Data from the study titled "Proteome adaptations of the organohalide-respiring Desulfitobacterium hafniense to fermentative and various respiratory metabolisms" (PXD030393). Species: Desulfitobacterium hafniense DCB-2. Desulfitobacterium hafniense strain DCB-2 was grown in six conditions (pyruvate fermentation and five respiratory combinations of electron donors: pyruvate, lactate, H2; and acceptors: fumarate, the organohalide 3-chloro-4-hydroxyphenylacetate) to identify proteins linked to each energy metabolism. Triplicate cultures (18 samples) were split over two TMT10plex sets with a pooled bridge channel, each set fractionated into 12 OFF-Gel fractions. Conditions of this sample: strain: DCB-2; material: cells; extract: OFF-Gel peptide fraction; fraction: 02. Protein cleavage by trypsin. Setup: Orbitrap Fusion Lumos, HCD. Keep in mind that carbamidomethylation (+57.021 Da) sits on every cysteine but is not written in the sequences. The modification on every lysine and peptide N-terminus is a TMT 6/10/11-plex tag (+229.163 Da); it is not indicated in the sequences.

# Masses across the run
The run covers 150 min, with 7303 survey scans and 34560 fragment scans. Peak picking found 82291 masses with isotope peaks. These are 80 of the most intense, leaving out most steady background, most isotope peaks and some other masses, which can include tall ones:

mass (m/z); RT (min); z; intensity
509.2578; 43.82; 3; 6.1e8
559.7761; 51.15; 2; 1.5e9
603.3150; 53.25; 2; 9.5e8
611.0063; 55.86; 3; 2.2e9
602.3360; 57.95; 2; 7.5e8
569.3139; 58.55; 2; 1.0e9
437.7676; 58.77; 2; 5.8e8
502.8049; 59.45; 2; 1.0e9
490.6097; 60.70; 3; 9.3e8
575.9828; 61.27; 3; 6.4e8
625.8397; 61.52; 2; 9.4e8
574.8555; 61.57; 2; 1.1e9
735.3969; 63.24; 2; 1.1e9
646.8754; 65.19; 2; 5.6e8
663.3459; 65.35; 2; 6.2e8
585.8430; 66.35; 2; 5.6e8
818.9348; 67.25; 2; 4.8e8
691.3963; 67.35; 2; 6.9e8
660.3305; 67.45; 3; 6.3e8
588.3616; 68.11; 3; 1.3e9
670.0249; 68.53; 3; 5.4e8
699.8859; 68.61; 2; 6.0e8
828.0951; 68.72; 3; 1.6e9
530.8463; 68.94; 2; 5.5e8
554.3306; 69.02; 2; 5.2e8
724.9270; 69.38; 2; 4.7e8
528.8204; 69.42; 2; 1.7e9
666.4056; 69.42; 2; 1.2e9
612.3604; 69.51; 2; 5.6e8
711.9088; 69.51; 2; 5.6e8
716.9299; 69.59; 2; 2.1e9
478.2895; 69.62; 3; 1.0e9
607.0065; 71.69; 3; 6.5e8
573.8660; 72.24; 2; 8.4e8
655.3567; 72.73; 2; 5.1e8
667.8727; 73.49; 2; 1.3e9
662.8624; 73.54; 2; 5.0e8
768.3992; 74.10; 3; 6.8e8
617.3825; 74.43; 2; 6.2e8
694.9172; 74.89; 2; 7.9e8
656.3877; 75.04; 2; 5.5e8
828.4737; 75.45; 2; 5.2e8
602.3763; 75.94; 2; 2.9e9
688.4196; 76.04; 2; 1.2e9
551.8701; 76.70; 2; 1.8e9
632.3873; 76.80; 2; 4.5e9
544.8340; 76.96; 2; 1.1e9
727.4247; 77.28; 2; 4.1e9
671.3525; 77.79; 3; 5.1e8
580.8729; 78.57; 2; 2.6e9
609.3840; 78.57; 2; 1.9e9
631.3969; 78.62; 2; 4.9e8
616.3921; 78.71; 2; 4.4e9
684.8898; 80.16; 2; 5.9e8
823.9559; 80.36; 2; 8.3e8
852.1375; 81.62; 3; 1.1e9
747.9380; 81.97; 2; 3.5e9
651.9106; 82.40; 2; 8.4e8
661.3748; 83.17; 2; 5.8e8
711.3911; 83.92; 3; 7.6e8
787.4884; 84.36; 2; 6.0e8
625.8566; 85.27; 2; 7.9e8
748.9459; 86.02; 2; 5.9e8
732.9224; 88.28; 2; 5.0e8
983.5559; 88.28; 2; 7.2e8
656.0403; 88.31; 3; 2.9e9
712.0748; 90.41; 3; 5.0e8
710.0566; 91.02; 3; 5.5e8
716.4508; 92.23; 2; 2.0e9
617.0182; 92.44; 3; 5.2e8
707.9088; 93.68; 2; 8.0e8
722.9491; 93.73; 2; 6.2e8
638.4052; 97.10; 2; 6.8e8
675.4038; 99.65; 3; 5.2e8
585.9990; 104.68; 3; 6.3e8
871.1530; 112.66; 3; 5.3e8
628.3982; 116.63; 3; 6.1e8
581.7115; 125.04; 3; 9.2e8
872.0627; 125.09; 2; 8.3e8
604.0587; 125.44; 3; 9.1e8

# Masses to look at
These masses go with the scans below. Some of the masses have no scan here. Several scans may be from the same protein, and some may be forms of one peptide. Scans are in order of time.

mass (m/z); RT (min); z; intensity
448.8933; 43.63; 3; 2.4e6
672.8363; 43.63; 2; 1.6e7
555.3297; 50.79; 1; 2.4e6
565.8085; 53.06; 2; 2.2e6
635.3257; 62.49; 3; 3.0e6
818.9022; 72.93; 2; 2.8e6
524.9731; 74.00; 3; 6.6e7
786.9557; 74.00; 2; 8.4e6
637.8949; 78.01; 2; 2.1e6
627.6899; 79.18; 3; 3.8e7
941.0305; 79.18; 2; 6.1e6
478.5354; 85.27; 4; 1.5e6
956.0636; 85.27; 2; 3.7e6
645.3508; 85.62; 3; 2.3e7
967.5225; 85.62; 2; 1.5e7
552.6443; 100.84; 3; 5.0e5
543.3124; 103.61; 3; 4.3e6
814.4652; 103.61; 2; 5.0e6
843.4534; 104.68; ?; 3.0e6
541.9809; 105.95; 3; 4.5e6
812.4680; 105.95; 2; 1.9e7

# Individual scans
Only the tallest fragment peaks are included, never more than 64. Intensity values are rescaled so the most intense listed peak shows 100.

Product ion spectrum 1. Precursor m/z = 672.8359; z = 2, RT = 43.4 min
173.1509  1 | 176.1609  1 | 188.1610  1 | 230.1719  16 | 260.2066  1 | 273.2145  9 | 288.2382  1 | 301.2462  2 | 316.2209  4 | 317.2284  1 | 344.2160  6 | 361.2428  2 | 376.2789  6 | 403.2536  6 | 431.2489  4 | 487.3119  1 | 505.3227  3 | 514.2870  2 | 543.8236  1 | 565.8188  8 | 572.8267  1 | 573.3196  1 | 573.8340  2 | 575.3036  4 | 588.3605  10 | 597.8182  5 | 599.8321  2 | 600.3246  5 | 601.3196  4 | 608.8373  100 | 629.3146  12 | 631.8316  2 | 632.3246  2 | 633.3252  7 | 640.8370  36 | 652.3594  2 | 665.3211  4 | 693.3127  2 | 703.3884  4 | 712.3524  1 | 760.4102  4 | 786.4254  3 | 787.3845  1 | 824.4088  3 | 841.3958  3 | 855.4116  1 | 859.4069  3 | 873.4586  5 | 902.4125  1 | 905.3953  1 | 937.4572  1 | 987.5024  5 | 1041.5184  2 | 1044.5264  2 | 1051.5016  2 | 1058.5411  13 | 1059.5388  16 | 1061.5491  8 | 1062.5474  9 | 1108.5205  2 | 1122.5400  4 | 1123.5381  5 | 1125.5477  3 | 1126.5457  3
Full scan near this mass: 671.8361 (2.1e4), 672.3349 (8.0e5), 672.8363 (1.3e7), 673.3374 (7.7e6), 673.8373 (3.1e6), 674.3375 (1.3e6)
Proposed sequence: NSM(+15.99)DM(+15.99)EK
Estimated confidence: probable, 90%
Peaks accounted for: y1 = 376.2789, y2 = 505.3227, y3 = 652.3594, b1 = 344.2160, b2 = 431.2489, b4 = 693.3127, y2-18 = 487.3119, y3-64 = 588.3605, y4-64 = 703.3884, y6-64 = 937.4572, b3-64 = 514.2870, b4-64 = 629.3146, b6-64 = 905.3953, a1 = 316.2209, a2 = 403.2536, a4 = 665.3211, prec-64^2 = 640.8370, cleaved tag = 230.1719

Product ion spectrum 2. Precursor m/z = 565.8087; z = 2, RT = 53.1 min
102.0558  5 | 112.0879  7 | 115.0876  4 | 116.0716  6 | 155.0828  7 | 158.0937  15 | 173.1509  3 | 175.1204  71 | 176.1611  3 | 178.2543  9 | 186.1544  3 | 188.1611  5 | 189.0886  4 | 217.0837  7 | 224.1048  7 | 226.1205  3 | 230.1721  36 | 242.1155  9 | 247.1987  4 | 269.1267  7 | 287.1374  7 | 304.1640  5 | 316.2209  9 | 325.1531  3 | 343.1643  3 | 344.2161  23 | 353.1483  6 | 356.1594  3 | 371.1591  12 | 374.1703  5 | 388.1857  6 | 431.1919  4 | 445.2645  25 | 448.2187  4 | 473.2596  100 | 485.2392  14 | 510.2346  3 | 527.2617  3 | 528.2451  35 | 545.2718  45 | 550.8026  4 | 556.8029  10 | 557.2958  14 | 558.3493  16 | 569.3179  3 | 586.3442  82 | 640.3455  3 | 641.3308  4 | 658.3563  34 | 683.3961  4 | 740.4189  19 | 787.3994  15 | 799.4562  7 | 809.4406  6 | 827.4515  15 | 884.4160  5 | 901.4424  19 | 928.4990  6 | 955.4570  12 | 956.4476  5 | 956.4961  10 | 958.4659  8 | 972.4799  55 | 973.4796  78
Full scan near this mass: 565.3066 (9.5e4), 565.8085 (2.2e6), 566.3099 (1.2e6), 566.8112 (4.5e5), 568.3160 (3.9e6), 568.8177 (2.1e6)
Proposed sequence: NQ(+0.98)LPGSER
Estimated confidence: confident, 99%
Peaks accounted for: y1 = 175.1204, y2 = 304.1640, y4 = 448.2187, y5 = 545.2718, y6 = 658.3563, y7 = 787.3994, b1 = 344.2161, b2 = 473.2596, b3 = 586.3442, b4 = 683.3961, b5 = 740.4189, b6 = 827.4515, b7 = 956.4961, y1-17 = 158.0937, y2-17 = 287.1374, y3-17 = 374.1703, y4-17 = 431.1919, y5-18 = 527.2617, y5-17 = 528.2451, y6-18 = 640.3455, y6-17 = 641.3308, b3-17 = 569.3179, b6-18 = 809.4406, a1 = 316.2209, a2 = 445.2645, a3 = 558.3493, a6 = 799.4562, a7 = 928.4990, prec-18^2 = 556.8029, prec-17^2 = 557.2958, int PG = 155.0828, int SE-28 = 189.0886, int SE = 217.0837, int PGS-18 = 224.1048, int PGS = 242.1155, int PGSE = 371.1591, imm(E) = 102.0558, imm(R-17) = 112.0879, cleaved tag = 230.1721

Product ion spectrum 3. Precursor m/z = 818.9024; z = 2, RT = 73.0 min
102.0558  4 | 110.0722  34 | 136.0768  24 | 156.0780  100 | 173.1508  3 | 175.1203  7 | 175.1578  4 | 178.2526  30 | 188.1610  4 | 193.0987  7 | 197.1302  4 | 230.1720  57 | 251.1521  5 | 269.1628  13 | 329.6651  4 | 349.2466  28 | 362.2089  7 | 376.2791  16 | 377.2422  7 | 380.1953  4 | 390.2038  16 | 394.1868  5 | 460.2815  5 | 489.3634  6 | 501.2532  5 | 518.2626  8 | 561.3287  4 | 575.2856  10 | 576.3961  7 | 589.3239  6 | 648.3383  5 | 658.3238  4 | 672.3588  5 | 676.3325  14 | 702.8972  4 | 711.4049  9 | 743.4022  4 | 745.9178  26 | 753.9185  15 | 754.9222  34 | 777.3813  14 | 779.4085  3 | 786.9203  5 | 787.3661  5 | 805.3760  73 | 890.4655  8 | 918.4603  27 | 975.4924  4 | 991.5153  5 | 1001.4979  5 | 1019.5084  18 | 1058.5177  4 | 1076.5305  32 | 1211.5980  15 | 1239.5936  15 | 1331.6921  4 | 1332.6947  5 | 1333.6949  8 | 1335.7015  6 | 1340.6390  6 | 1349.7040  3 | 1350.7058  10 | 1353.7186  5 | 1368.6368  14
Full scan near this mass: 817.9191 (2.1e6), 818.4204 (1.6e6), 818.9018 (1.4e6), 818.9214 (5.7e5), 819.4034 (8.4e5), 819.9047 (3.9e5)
Proposed sequence: CQGTEITGYEIH
Estimated confidence: confident, 99%
Peaks accounted for: y1 = 156.0780, y2 = 269.1628, b1 = 390.2038, b2 = 518.2626, b3 = 575.2856, b4 = 676.3325, b5 = 805.3760, b6 = 918.4603, b7 = 1019.5084, b8 = 1076.5305, b9 = 1239.5936, b10 = 1368.6368, y2-18 = 251.1521, y3-18 = 380.1953, b4-18 = 658.3238, b5-18 = 787.3661, b7-18 = 1001.4979, b8-18 = 1058.5177, a1 = 362.2089, a4 = 648.3383, a5 = 777.3813, a6 = 890.4655, a7 = 991.5153, a9 = 1211.5980, a10 = 1340.6390, imm(E) = 102.0558, imm(H) = 110.0722, imm(Y) = 136.0768, cleaved tag = 230.1720

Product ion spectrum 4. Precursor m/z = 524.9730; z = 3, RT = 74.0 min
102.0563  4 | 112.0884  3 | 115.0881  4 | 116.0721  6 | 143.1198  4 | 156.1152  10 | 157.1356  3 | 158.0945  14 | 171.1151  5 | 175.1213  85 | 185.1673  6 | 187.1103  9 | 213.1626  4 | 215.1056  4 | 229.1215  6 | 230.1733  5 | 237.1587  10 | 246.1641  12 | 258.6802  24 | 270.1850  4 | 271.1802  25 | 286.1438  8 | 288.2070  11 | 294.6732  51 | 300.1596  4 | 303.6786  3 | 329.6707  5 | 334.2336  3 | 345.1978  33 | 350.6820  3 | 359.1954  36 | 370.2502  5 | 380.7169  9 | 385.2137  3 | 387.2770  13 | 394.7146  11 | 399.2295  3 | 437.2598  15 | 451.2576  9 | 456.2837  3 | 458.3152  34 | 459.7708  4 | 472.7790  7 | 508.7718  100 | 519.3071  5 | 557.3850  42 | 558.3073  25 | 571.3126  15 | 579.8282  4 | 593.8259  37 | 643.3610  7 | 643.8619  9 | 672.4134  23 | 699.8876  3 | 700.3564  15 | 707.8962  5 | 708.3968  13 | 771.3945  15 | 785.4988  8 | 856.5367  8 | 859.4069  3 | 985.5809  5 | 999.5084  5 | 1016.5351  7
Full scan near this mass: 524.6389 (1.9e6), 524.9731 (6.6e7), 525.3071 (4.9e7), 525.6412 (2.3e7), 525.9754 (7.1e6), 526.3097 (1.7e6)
Proposed sequence: SRDEALDVAVIR
Estimated confidence: confident, 99%
Peaks accounted for: y1 = 175.1213, y2 = 288.2070, y3 = 387.2770, y4 = 458.3152, y5 = 557.3850, y6 = 672.4134, y7 = 785.4988, y8 = 856.5367, y9 = 985.5809, b2^2 = 237.1587, b3^2 = 294.6732, b4^2 = 359.1954, b5^2 = 394.7146, b6^2 = 451.2576, b7 = 1016.5351, b7^2 = 508.7718, b8^2 = 558.3073, b9^2 = 593.8259, b10^2 = 643.3610, y1-17 = 158.0945, y2-17 = 271.1802, y3-17 = 370.2502, b2-17 = 456.2837, b3-17 = 571.3126, b4-17 = 700.3564, b4-17^2 = 350.6820, b5-17 = 771.3945, b7-17 = 999.5084, int VA-28 = 143.1198, int VA = 171.1151, int VI-28 = 185.1673, int DV-28 = 187.1103, int VI = 213.1626, int DV = 215.1056, int LD = 229.1215, int VAV = 270.1850, int DVA = 286.1438, int ALD = 300.1596, int DVAV = 385.2137, int ALDV = 399.2295, imm(E) = 102.0563, imm(R-17) = 112.0884, cleaved tag = 230.1733, b10^2 isotope = 643.8619

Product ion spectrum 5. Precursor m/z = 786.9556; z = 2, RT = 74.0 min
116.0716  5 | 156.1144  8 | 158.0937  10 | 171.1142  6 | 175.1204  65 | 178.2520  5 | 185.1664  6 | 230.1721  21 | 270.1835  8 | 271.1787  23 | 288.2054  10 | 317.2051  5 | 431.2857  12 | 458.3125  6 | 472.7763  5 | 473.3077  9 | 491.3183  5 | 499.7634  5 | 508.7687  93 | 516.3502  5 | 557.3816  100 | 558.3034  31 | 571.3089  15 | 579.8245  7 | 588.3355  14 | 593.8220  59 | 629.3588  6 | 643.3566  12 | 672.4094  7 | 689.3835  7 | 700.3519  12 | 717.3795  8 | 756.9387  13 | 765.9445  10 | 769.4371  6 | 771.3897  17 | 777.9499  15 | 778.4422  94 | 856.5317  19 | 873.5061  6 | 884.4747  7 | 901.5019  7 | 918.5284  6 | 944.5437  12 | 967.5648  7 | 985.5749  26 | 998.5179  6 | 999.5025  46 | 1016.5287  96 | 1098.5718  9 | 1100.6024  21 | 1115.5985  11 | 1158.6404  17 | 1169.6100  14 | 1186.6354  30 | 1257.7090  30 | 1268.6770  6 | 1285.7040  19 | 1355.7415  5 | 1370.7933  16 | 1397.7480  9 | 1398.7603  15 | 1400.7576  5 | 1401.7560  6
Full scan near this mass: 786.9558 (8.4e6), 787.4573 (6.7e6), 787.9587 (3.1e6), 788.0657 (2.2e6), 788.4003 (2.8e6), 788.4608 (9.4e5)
Same neutral mass as scan 4, at another charge and at about the same time. Shared peaks include scan 4's b10^2, y1, y2, y4, y5, y6, y8 and y9.
Proposed sequence: SRDEALDVAVIR
Estimated confidence: confident, 99%
Peaks accounted for: y1 = 175.1204, y2 = 288.2054, y4 = 458.3125, y5 = 557.3816, y6 = 672.4094, y8 = 856.5317, y9 = 985.5749, y10 = 1100.6024, b1 = 317.2051, b2 = 473.3077, b3 = 588.3355, b4 = 717.3795, b6 = 901.5019, b7 = 1016.5287, b7^2 = 508.7687, b8 = 1115.5985, b8^2 = 558.3034, b9 = 1186.6354, b9^2 = 593.8220, b10 = 1285.7040, b10^2 = 643.3566, y1-17 = 158.0937, y2-17 = 271.1787, y9-18 = 967.5648, b3-17 = 571.3089, b4-17 = 700.3519, b5-17 = 771.3897, b6-17 = 884.4747, b7-18 = 998.5179, b7-17 = 999.5025, b7-18^2 = 499.7634, b8-17 = 1098.5718, b9-17 = 1169.6100, b10-17 = 1268.6770, a4 = 689.3835, a6 = 873.5061, a9 = 1158.6404, a10 = 1257.7090, prec-18^2 = 777.9499, prec-17^2 = 778.4422, int VA = 171.1142, int VAV = 270.1835, cleaved tag = 230.1721

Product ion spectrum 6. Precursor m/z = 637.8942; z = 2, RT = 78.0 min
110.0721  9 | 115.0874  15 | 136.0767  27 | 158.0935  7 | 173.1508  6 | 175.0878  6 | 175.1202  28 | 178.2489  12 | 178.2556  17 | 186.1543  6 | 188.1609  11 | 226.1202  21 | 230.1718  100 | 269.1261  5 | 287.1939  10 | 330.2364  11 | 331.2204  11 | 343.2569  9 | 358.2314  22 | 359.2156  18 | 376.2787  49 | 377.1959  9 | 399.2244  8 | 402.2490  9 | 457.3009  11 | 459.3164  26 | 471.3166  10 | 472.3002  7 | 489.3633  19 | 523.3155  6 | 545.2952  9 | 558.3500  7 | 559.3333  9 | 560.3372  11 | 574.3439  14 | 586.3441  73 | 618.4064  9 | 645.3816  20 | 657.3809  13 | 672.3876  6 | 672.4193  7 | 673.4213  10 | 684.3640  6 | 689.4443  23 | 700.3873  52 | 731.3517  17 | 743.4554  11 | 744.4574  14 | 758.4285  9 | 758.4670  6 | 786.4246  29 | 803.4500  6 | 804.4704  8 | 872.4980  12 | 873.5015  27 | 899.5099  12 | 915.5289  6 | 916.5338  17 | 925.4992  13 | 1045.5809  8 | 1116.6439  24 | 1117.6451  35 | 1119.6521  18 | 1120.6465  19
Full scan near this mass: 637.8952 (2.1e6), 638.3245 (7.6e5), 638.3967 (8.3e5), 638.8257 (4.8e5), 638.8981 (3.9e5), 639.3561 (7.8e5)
Proposed sequence: GALDAELK
Estimated confidence: confident, 99%
Peaks accounted for: y1 = 376.2787, y2 = 489.3633, y3 = 618.4064, y4 = 689.4443, y5 = 804.4704, b1 = 287.1939, b2 = 358.2314, b3 = 471.3166, b4 = 586.3441, b5 = 657.3809, b6 = 786.4246, b7 = 899.5099, y4-17 = 672.4193, a2 = 330.2364, a4 = 558.3500, a6 = 758.4285, cleaved tag = 230.1718
Probable second peptide in the scan: ELSLAEVQR, 2+, precursor 637.37. Ions: y1 = 175.1202, y3 = 402.2490, b2 = 472.3002, b3 = 559.3333, b5 = 743.4554, b6 = 872.4980, y8 = 915.5289

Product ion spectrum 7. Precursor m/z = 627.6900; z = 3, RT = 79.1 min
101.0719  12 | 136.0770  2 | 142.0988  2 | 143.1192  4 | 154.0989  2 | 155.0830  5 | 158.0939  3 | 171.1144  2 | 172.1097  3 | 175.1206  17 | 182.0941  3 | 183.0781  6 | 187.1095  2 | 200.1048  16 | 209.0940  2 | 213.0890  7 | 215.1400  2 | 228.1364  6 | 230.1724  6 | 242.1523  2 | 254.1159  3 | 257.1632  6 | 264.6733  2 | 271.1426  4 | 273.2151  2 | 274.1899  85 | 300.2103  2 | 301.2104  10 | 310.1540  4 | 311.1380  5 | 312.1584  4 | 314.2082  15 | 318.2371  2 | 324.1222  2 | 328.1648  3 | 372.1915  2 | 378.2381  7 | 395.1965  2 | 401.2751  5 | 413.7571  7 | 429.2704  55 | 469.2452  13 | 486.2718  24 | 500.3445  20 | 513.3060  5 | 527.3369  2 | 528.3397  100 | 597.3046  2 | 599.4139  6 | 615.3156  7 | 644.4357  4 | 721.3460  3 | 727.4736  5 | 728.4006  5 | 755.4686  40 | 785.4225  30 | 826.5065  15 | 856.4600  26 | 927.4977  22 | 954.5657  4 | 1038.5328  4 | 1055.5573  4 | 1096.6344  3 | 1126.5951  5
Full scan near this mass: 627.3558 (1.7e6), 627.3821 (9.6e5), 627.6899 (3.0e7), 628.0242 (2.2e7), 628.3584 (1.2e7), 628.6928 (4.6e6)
Proposed sequence: AQVVQAQAAGLEPDVR
Estimated confidence: confident, 99%
Peaks accounted for: y1 = 175.1206, y2 = 274.1899, y4 = 486.2718, y5 = 615.3156, y6 = 728.4006, y7 = 785.4225, y8 = 856.4600, y9 = 927.4977, y10 = 1055.5573, y11 = 1126.5951, b1 = 301.2104, b2 = 429.2704, b3 = 528.3397, b5 = 755.4686, b6 = 826.5065, b7 = 954.5657, b9 = 1096.6344, y1-17 = 158.0939, y2-17 = 257.1632, y3-17 = 372.1915, y4-17 = 469.2452, y5-18 = 597.3046, y10-17 = 1038.5328, a1 = 273.2151, a2 = 401.2751, a3 = 500.3445, a5 = 727.4736, int GL-28 = 143.1192, int GL = 171.1144, int QA-28 = 172.1097, int QA = 200.1048, int PD = 213.0890, int QV = 228.1364, int AGL = 242.1523, int AQA = 271.1426, int PDV = 312.1584, int QAQ = 328.1648, imm(Q) = 101.0719, cleaved tag = 230.1724

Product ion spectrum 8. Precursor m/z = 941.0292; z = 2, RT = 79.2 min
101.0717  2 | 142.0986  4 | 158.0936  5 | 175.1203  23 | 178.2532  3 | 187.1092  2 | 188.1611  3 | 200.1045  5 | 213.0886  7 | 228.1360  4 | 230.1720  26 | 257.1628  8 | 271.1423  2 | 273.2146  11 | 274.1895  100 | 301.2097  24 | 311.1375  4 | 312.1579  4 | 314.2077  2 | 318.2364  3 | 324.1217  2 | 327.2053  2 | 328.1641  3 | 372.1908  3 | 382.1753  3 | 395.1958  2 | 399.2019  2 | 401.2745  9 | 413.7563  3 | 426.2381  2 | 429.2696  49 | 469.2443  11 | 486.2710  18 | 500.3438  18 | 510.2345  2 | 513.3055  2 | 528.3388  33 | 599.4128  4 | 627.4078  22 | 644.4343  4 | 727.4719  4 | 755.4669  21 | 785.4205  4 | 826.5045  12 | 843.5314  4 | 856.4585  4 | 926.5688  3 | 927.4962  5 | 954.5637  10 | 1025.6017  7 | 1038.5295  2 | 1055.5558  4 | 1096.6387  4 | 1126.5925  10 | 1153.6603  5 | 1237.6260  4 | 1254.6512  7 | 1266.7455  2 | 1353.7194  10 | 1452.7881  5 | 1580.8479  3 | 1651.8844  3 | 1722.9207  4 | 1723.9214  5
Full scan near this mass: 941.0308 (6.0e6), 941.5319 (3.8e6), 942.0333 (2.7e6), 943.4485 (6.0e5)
The same neutral mass as scan 7, in a different charge state and at about the same time. Shared peaks include scan 7's y1, y2, y4, y7, y8, y9, y10 and y11.
Proposed sequence: AQVVQAQAAGLEPDVR
Estimated confidence: confident, 99%
Peaks accounted for: y1 = 175.1203, y2 = 274.1895, y4 = 486.2710, y7 = 785.4205, y8 = 856.4585, y9 = 927.4962, y10 = 1055.5558, y11 = 1126.5925, y12 = 1254.6512, y13 = 1353.7194, y14 = 1452.7881, y15 = 1580.8479, b1 = 301.2097, b2 = 429.2696, b3 = 528.3388, b4 = 627.4078, b5 = 755.4669, b6 = 826.5045, b7 = 954.5637, b8 = 1025.6017, b9 = 1096.6387, b10 = 1153.6603, b11 = 1266.7455, y1-17 = 158.0936, y2-17 = 257.1628, y3-17 = 372.1908, y4-17 = 469.2443, y10-17 = 1038.5295, y12-17 = 1237.6260, a1 = 273.2146, a2 = 401.2745, a3 = 500.3438, a4 = 599.4128, a5 = 727.4719, a7 = 926.5688, int QA = 200.1045, int PD = 213.0886, int QV = 228.1360, int AQA = 271.1423, int PDV = 312.1579, int QVV = 327.2053, int QAQ = 328.1641, int QAQA = 399.2019, imm(Q) = 101.0717, cleaved tag = 230.1720

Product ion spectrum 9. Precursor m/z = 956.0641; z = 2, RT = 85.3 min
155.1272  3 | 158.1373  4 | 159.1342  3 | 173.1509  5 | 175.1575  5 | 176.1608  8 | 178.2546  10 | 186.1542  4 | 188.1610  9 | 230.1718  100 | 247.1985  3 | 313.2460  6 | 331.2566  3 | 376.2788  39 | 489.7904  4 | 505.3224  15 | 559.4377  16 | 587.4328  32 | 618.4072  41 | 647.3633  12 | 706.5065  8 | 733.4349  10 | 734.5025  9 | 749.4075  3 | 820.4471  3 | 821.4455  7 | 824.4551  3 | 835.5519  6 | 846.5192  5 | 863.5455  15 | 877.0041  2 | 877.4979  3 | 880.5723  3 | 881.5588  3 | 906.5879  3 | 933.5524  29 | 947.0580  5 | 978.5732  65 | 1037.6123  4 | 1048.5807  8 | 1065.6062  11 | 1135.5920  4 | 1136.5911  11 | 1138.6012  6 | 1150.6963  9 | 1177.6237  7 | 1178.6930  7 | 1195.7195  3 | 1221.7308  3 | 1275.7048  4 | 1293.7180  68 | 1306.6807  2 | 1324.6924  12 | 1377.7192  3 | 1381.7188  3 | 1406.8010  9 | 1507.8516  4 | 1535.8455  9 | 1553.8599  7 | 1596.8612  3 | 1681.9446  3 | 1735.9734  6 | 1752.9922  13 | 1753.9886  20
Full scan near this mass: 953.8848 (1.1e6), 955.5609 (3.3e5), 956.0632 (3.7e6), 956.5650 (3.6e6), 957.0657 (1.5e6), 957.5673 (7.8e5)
Proposed sequence: KFEDSLDLEK
Estimated confidence: confident, 99%
Peaks accounted for: y1 = 376.2788, y2 = 505.3224, y3 = 618.4072, y4 = 733.4349, y5 = 846.5192, y6 = 933.5524, y7 = 1048.5807, y8 = 1177.6237, y9 = 1324.6924, b1 = 587.4328, b2 = 734.5025, b3 = 863.5455, b4 = 978.5732, b5 = 1065.6062, b6 = 1178.6930, b7 = 1293.7180, b7^2 = 647.3633, b8 = 1406.8010, b9 = 1535.8455, y9-18 = 1306.6807, b7-18 = 1275.7048, a1 = 559.4377, a2 = 706.5065, a3 = 835.5519, a5 = 1037.6123, a6 = 1150.6963, a9 = 1507.8516, prec-18^2 = 947.0580, cleaved tag = 230.1718

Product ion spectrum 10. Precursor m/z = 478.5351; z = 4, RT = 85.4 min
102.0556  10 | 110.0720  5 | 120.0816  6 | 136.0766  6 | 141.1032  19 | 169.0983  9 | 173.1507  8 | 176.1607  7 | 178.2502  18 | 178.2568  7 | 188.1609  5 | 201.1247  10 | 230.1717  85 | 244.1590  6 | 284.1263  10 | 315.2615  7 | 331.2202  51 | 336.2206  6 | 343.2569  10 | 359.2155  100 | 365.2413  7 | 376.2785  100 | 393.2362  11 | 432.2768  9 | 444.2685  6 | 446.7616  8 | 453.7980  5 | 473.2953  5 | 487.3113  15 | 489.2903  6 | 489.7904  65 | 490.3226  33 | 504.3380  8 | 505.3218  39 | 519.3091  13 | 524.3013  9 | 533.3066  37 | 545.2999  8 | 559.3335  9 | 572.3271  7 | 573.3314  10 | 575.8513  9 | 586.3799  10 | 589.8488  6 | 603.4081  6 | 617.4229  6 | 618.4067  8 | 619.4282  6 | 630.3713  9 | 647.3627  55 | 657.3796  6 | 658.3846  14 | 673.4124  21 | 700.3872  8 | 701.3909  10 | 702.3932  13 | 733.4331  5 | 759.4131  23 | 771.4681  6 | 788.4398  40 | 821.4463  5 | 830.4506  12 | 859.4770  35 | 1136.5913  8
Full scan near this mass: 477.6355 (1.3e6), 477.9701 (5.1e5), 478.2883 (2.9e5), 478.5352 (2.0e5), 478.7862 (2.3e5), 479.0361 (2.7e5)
The same neutral mass as scan 9, in a different charge state and at about the same time. Shared peaks include scan 9's b7^2, y1, y2, y3 and y4.
Proposed sequence: KFEDSLDLEK
Estimated confidence: confident, 99%
Peaks accounted for: y1 = 376.2785, y2 = 505.3218, y3 = 618.4067, y4 = 733.4331, b3^2 = 432.2768, b4^2 = 489.7904, b5^2 = 533.3066, b6^2 = 589.8488, b7^2 = 647.3627, y2-18 = 487.3113, y2-18^2 = 244.1590, b5-18^2 = 524.3013, imm(E) = 102.0556, imm(F) = 120.0816, cleaved tag = 230.1717

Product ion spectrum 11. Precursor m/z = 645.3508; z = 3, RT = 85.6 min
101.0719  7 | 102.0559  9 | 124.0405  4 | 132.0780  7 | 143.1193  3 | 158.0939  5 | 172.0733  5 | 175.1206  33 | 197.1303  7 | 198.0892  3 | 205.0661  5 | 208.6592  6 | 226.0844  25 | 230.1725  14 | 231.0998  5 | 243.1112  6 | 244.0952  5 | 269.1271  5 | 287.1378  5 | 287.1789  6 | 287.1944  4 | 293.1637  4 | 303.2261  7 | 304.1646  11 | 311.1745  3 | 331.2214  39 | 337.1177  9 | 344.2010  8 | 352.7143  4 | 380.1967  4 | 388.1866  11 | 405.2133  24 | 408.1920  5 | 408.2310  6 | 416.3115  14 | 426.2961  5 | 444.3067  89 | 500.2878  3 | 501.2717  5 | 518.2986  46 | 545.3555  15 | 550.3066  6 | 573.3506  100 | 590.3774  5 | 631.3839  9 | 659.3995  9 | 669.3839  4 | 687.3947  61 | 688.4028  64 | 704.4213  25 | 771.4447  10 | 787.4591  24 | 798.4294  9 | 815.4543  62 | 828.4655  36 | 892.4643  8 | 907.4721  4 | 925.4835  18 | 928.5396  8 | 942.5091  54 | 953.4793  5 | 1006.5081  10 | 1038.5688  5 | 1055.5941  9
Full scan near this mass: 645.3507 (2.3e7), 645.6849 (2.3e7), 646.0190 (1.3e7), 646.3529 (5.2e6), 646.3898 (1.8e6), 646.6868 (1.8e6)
Proposed sequence: TIENQLNGM(+15.99)GILTER
Estimated confidence: confident, 99%
Peaks accounted for: y1 = 175.1206, y2 = 304.1646, y3 = 405.2133, y4 = 518.2986, y5 = 631.3839, y6 = 688.4028, y8 = 892.4643, y9 = 1006.5081, b1 = 331.2214, b2 = 444.3067, b3 = 573.3506, b4 = 687.3947, b5 = 815.4543, b6 = 928.5396, y1-17 = 158.0939, y2-17 = 287.1378, y3-17 = 388.1866, y4-18 = 500.2878, y4-17 = 501.2717, y7-64 = 771.4447, y8-64 = 828.4655, y9-64 = 942.5091, y10-64 = 1055.5941, b2-18 = 426.2961, b4-18 = 669.3839, b5-17 = 798.4294, a1 = 303.2261, a2 = 416.3115, a3 = 545.3555, a4 = 659.3995, a5 = 787.4591, int NG = 172.0733, int GM(+15.99) = 205.0661, int EN-18 = 226.0844, int TE = 231.0998, int NQ = 243.1112, int EN = 244.0952, imm(Q) = 101.0719, imm(E) = 102.0559, cleaved tag = 230.1725

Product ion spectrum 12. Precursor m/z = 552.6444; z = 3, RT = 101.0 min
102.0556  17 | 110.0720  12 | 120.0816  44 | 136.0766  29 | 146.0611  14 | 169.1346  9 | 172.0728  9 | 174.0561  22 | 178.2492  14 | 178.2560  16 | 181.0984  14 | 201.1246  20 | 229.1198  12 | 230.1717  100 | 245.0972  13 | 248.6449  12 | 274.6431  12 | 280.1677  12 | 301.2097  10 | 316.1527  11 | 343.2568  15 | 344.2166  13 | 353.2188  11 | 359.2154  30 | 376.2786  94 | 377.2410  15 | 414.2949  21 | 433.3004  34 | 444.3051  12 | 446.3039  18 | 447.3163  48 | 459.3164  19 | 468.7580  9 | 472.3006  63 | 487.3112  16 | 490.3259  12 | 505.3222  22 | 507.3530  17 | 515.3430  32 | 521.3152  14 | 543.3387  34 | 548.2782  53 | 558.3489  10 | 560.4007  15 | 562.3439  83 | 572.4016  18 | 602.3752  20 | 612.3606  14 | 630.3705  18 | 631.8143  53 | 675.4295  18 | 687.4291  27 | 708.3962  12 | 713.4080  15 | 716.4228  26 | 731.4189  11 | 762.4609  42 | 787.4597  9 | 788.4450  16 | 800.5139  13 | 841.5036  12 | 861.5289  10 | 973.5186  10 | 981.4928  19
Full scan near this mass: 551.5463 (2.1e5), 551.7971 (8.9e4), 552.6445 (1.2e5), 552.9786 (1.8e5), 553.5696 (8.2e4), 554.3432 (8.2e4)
Proposed sequence: FLW(+31.99)ESGLGEK
Estimated confidence: probable, 90%
Peaks accounted for: y1 = 376.2786, y2 = 505.3222, y3 = 562.3439, y4 = 675.4295, b1 = 377.2410, b2 = 490.3259, b3 = 708.3962, b6 = 981.4928, y2-18 = 487.3112, imm(E) = 102.0556, imm(F) = 120.0816, cleaved tag = 230.1717

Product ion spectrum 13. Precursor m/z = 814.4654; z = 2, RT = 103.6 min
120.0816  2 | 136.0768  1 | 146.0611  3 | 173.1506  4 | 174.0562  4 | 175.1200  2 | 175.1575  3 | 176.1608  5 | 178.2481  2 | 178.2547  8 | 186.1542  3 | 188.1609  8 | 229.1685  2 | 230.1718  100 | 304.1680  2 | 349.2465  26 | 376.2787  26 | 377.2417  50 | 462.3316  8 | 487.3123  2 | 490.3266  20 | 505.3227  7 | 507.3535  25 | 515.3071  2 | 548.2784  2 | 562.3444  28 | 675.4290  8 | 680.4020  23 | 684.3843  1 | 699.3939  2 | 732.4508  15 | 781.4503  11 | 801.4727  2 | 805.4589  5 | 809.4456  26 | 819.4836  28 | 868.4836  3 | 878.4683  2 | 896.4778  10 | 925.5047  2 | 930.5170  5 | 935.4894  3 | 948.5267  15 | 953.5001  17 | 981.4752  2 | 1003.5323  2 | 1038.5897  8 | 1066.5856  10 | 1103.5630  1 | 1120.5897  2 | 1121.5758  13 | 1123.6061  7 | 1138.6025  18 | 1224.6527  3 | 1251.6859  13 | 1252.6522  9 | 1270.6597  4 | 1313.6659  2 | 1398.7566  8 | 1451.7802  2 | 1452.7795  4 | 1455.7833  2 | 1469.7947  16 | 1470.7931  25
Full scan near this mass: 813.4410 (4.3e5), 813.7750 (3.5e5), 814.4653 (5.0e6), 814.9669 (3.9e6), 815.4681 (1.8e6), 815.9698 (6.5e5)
Against scan 12, the neutral mass is about 28.00 Da lighter. Recurring here: scan 12's b1, b2, y1, y2, y3 and y4. Moved by the same mass: that scan's b3 to 680.4020, b6 to 953.5001.
Proposed sequence: FLW(+3.99)ESGLGEK
Estimated confidence: probable, 90%
Peaks accounted for: y1 = 376.2787, y2 = 505.3227, y3 = 562.3444, y4 = 675.4290, y5 = 732.4508, y6 = 819.4836, y7 = 948.5267, y8 = 1138.6025, y9 = 1251.6859, b1 = 377.2417, b2 = 490.3266, b3 = 680.4020, b4 = 809.4456, b5 = 896.4778, b6 = 953.5001, b7 = 1066.5856, b8 = 1123.6061, b9 = 1252.6522, y2-18 = 487.3123, y6-18 = 801.4727, y7-18 = 930.5170, y8-18 = 1120.5897, y8-17 = 1121.5758, b5-18 = 878.4683, b6-18 = 935.4894, a1 = 349.2465, a2 = 462.3316, a4 = 781.4503, a5 = 868.4836, a6 = 925.5047, a7 = 1038.5897, a9 = 1224.6527, prec-18^2 = 805.4589, int LW(+3.99) = 304.1680, imm(F) = 120.0816, cleaved tag = 230.1718

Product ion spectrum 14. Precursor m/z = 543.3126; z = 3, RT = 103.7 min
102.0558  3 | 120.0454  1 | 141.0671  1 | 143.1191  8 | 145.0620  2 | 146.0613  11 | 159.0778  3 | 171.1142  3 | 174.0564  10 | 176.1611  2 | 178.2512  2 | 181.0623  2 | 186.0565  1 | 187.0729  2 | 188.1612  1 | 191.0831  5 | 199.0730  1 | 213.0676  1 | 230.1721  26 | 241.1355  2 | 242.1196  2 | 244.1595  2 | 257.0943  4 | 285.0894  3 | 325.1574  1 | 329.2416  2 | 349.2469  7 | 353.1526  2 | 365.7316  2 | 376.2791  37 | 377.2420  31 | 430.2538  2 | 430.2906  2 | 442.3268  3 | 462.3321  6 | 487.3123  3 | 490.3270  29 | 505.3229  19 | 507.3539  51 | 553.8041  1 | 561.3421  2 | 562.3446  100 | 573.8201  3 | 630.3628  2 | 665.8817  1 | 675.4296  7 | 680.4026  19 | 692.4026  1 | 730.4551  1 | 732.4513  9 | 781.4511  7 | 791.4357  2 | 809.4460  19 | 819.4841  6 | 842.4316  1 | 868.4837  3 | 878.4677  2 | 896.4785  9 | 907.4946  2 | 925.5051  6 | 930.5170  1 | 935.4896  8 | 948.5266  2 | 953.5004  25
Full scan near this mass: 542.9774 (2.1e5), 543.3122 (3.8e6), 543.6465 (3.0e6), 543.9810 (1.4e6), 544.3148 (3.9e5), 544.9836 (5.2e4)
Same neutral mass as scan 13, at another charge and at about the same time. The peaks in common include scan 13's b6, y1, y2, y3, y4, y5, y6 and y7.
Proposed sequence: FLW(+3.99)ESGLGEK
Estimated confidence: probable, 90%
Peaks accounted for: y1 = 376.2791, y2 = 505.3229, y3 = 562.3446, y4 = 675.4296, y5 = 732.4513, y6 = 819.4841, y7 = 948.5266, b1 = 377.2420, b2 = 490.3270, b3 = 680.4026, b4 = 809.4460, b5 = 896.4785, b6 = 953.5004, y2-18 = 487.3123, y2-18^2 = 244.1595, y7-18 = 930.5170, b4-18 = 791.4357, b5-18 = 878.4677, b6-18 = 935.4896, a1 = 349.2469, a2 = 462.3321, a4 = 781.4511, a5 = 868.4837, a6 = 925.5051, int GL-28 = 143.1191, int SG = 145.0620, int GE-28 = 159.0778, int GL = 171.1142, int GE = 187.0729, imm(E) = 102.0558, cleaved tag = 230.1721

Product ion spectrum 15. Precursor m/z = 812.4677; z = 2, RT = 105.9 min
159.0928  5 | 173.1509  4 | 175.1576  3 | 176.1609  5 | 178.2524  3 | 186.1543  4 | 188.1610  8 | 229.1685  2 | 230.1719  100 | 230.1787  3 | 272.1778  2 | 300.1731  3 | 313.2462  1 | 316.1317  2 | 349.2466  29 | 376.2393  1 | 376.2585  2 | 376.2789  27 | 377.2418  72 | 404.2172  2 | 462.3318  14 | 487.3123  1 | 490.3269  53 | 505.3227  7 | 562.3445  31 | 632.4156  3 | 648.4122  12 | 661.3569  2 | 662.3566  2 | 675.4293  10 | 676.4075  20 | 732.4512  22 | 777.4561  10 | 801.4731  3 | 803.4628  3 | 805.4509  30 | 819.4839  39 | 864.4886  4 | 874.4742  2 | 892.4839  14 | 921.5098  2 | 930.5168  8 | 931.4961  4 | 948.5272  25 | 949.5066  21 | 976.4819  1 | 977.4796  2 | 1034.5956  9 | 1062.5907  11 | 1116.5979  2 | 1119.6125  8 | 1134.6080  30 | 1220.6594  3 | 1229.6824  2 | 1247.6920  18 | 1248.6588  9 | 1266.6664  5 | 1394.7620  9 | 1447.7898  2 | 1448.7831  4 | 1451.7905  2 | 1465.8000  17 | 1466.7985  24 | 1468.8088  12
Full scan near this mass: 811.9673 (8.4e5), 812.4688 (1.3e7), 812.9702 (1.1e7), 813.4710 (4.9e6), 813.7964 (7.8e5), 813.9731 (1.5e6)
Against scan 14, this peptide measures about 4.00 Da lighter. The peaks in common include scan 14's b2, y1, y2, y3, y4, y5, y6 and y7. Shifted by that mass: that scan's b3 to 676.4075, b4 to 805.4509, b5 to 892.4839, b6 to 949.5066.
Proposed sequence: FLWESGLGEK
Estimated confidence: confident, 99%
Peaks accounted for: y1 = 376.2789, y2 = 505.3227, y3 = 562.3445, y4 = 675.4293, y5 = 732.4512, y6 = 819.4839, y7 = 948.5272, y8 = 1134.6080, y9 = 1247.6920, b1 = 377.2418, b2 = 490.3269, b3 = 676.4075, b4 = 805.4509, b5 = 892.4839, b6 = 949.5066, b7 = 1062.5907, b8 = 1119.6125, b9 = 1248.6588, y2-18 = 487.3123, y6-18 = 801.4731, y7-18 = 930.5168, y8-18 = 1116.5979, y9-18 = 1229.6824, b5-18 = 874.4742, b6-18 = 931.4961, a1 = 349.2466, a2 = 462.3318, a3 = 648.4122, a4 = 777.4561, a5 = 864.4886, a6 = 921.5098, a7 = 1034.5956, a9 = 1220.6594, prec-18^2 = 803.4628, int LW-28 = 272.1778, int LW = 300.1731, int WE = 316.1317, imm(W) = 159.0928, cleaved tag = 230.1719

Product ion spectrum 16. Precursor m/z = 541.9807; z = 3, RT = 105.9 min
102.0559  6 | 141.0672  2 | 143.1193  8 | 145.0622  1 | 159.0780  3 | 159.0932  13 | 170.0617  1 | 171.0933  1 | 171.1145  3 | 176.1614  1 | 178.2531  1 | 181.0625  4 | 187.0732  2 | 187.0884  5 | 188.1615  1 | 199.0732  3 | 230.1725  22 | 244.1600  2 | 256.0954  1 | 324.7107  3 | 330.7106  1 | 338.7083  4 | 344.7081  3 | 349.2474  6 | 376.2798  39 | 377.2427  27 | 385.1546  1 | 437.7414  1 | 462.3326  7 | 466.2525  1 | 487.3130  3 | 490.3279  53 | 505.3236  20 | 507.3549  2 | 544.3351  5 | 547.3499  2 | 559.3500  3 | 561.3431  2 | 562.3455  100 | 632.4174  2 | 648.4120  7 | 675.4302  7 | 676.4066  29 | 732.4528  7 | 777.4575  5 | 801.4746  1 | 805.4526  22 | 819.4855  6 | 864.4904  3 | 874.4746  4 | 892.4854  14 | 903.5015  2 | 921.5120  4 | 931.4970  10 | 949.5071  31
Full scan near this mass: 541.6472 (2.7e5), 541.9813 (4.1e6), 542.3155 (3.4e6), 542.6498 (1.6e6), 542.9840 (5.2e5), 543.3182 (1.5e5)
Same neutral mass as scan 15, in a different charge state and at about the same time. Shared peaks include scan 15's b5, b6, y1, y2, y3, y4, y5 and y6.
Proposed sequence: FLWESGLGEK
Estimated confidence: confident, 99%
Peaks accounted for: y1 = 376.2798, y2 = 505.3236, y3 = 562.3455, y4 = 675.4302, y5 = 732.4528, y6 = 819.4855, b1 = 377.2427, b2 = 490.3279, b3 = 676.4066, b4 = 805.4526, b5 = 892.4854, b6 = 949.5071, y2-18 = 487.3130, y2-18^2 = 244.1600, y3-18 = 544.3351, y6-18 = 801.4746, y7-17^2 = 466.2525, b5-18 = 874.4746, b6-18 = 931.4970, a1 = 349.2474, a2 = 462.3326, a3 = 648.4120, a4 = 777.4575, a5 = 864.4904, a6 = 921.5120, int GL-28 = 143.1193, int SG = 145.0622, int GE-28 = 159.0780, int GL = 171.1145, int GE = 187.0732, imm(E) = 102.0559, imm(W) = 159.0932, cleaved tag = 230.1725

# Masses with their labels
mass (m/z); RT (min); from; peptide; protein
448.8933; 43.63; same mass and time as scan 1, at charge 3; NSM(+15.99)DM(+15.99)EK; cobQ
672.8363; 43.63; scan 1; NSM(+15.99)DM(+15.99)EK; cobQ
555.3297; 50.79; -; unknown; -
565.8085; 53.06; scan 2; NQ(+0.98)LPGSER; Ig domain protein group 2 domain protein (B8FWI0)
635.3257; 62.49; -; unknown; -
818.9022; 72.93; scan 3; CQGTEITGYEIH; cobQ
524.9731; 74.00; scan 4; SRDEALDVAVIR; cobQ
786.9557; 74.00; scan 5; SRDEALDVAVIR; cobQ
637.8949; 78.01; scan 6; GALDAELK; -
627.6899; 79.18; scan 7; AQVVQAQAAGLEPDVR; cobQ
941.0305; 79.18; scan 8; AQVVQAQAAGLEPDVR; cobQ
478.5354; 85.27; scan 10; KFEDSLDLEK; Ig domain protein group 2 domain protein (B8FWI0)
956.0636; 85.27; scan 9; KFEDSLDLEK; Ig domain protein group 2 domain protein (B8FWI0)
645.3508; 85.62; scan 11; TIENQLNGM(+15.99)GILTER; Ig domain protein group 2 domain protein (B8FWI0)
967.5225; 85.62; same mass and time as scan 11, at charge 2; TIENQLNGM(+15.99)GILTER; Ig domain protein group 2 domain protein (B8FWI0)
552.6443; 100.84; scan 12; FLW(+31.99)ESGLGEK; cobQ
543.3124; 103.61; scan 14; FLW(+3.99)ESGLGEK; cobQ
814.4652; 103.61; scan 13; FLW(+3.99)ESGLGEK; cobQ
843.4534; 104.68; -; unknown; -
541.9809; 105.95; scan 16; FLWESGLGEK; cobQ
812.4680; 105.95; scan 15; FLWESGLGEK; cobQ

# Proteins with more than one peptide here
- Scans 1, 3, 4, 5, 7, 8, 12, 13, 14, 15 and 16: 5 peptides of Cobyric acid synthase (cobQ, B8G242). These scans cover residues 63-78, 259-270, 320-329, 402-413 and 498-504 of its 514 residues.
- Scans 2, 9, 10 and 11: 3 peptides of Ig domain protein group 2 domain protein (Dhaf_4476, B8FWI0). These scans cover residues 364-378, 466-473 and 489-498 of its 570 residues.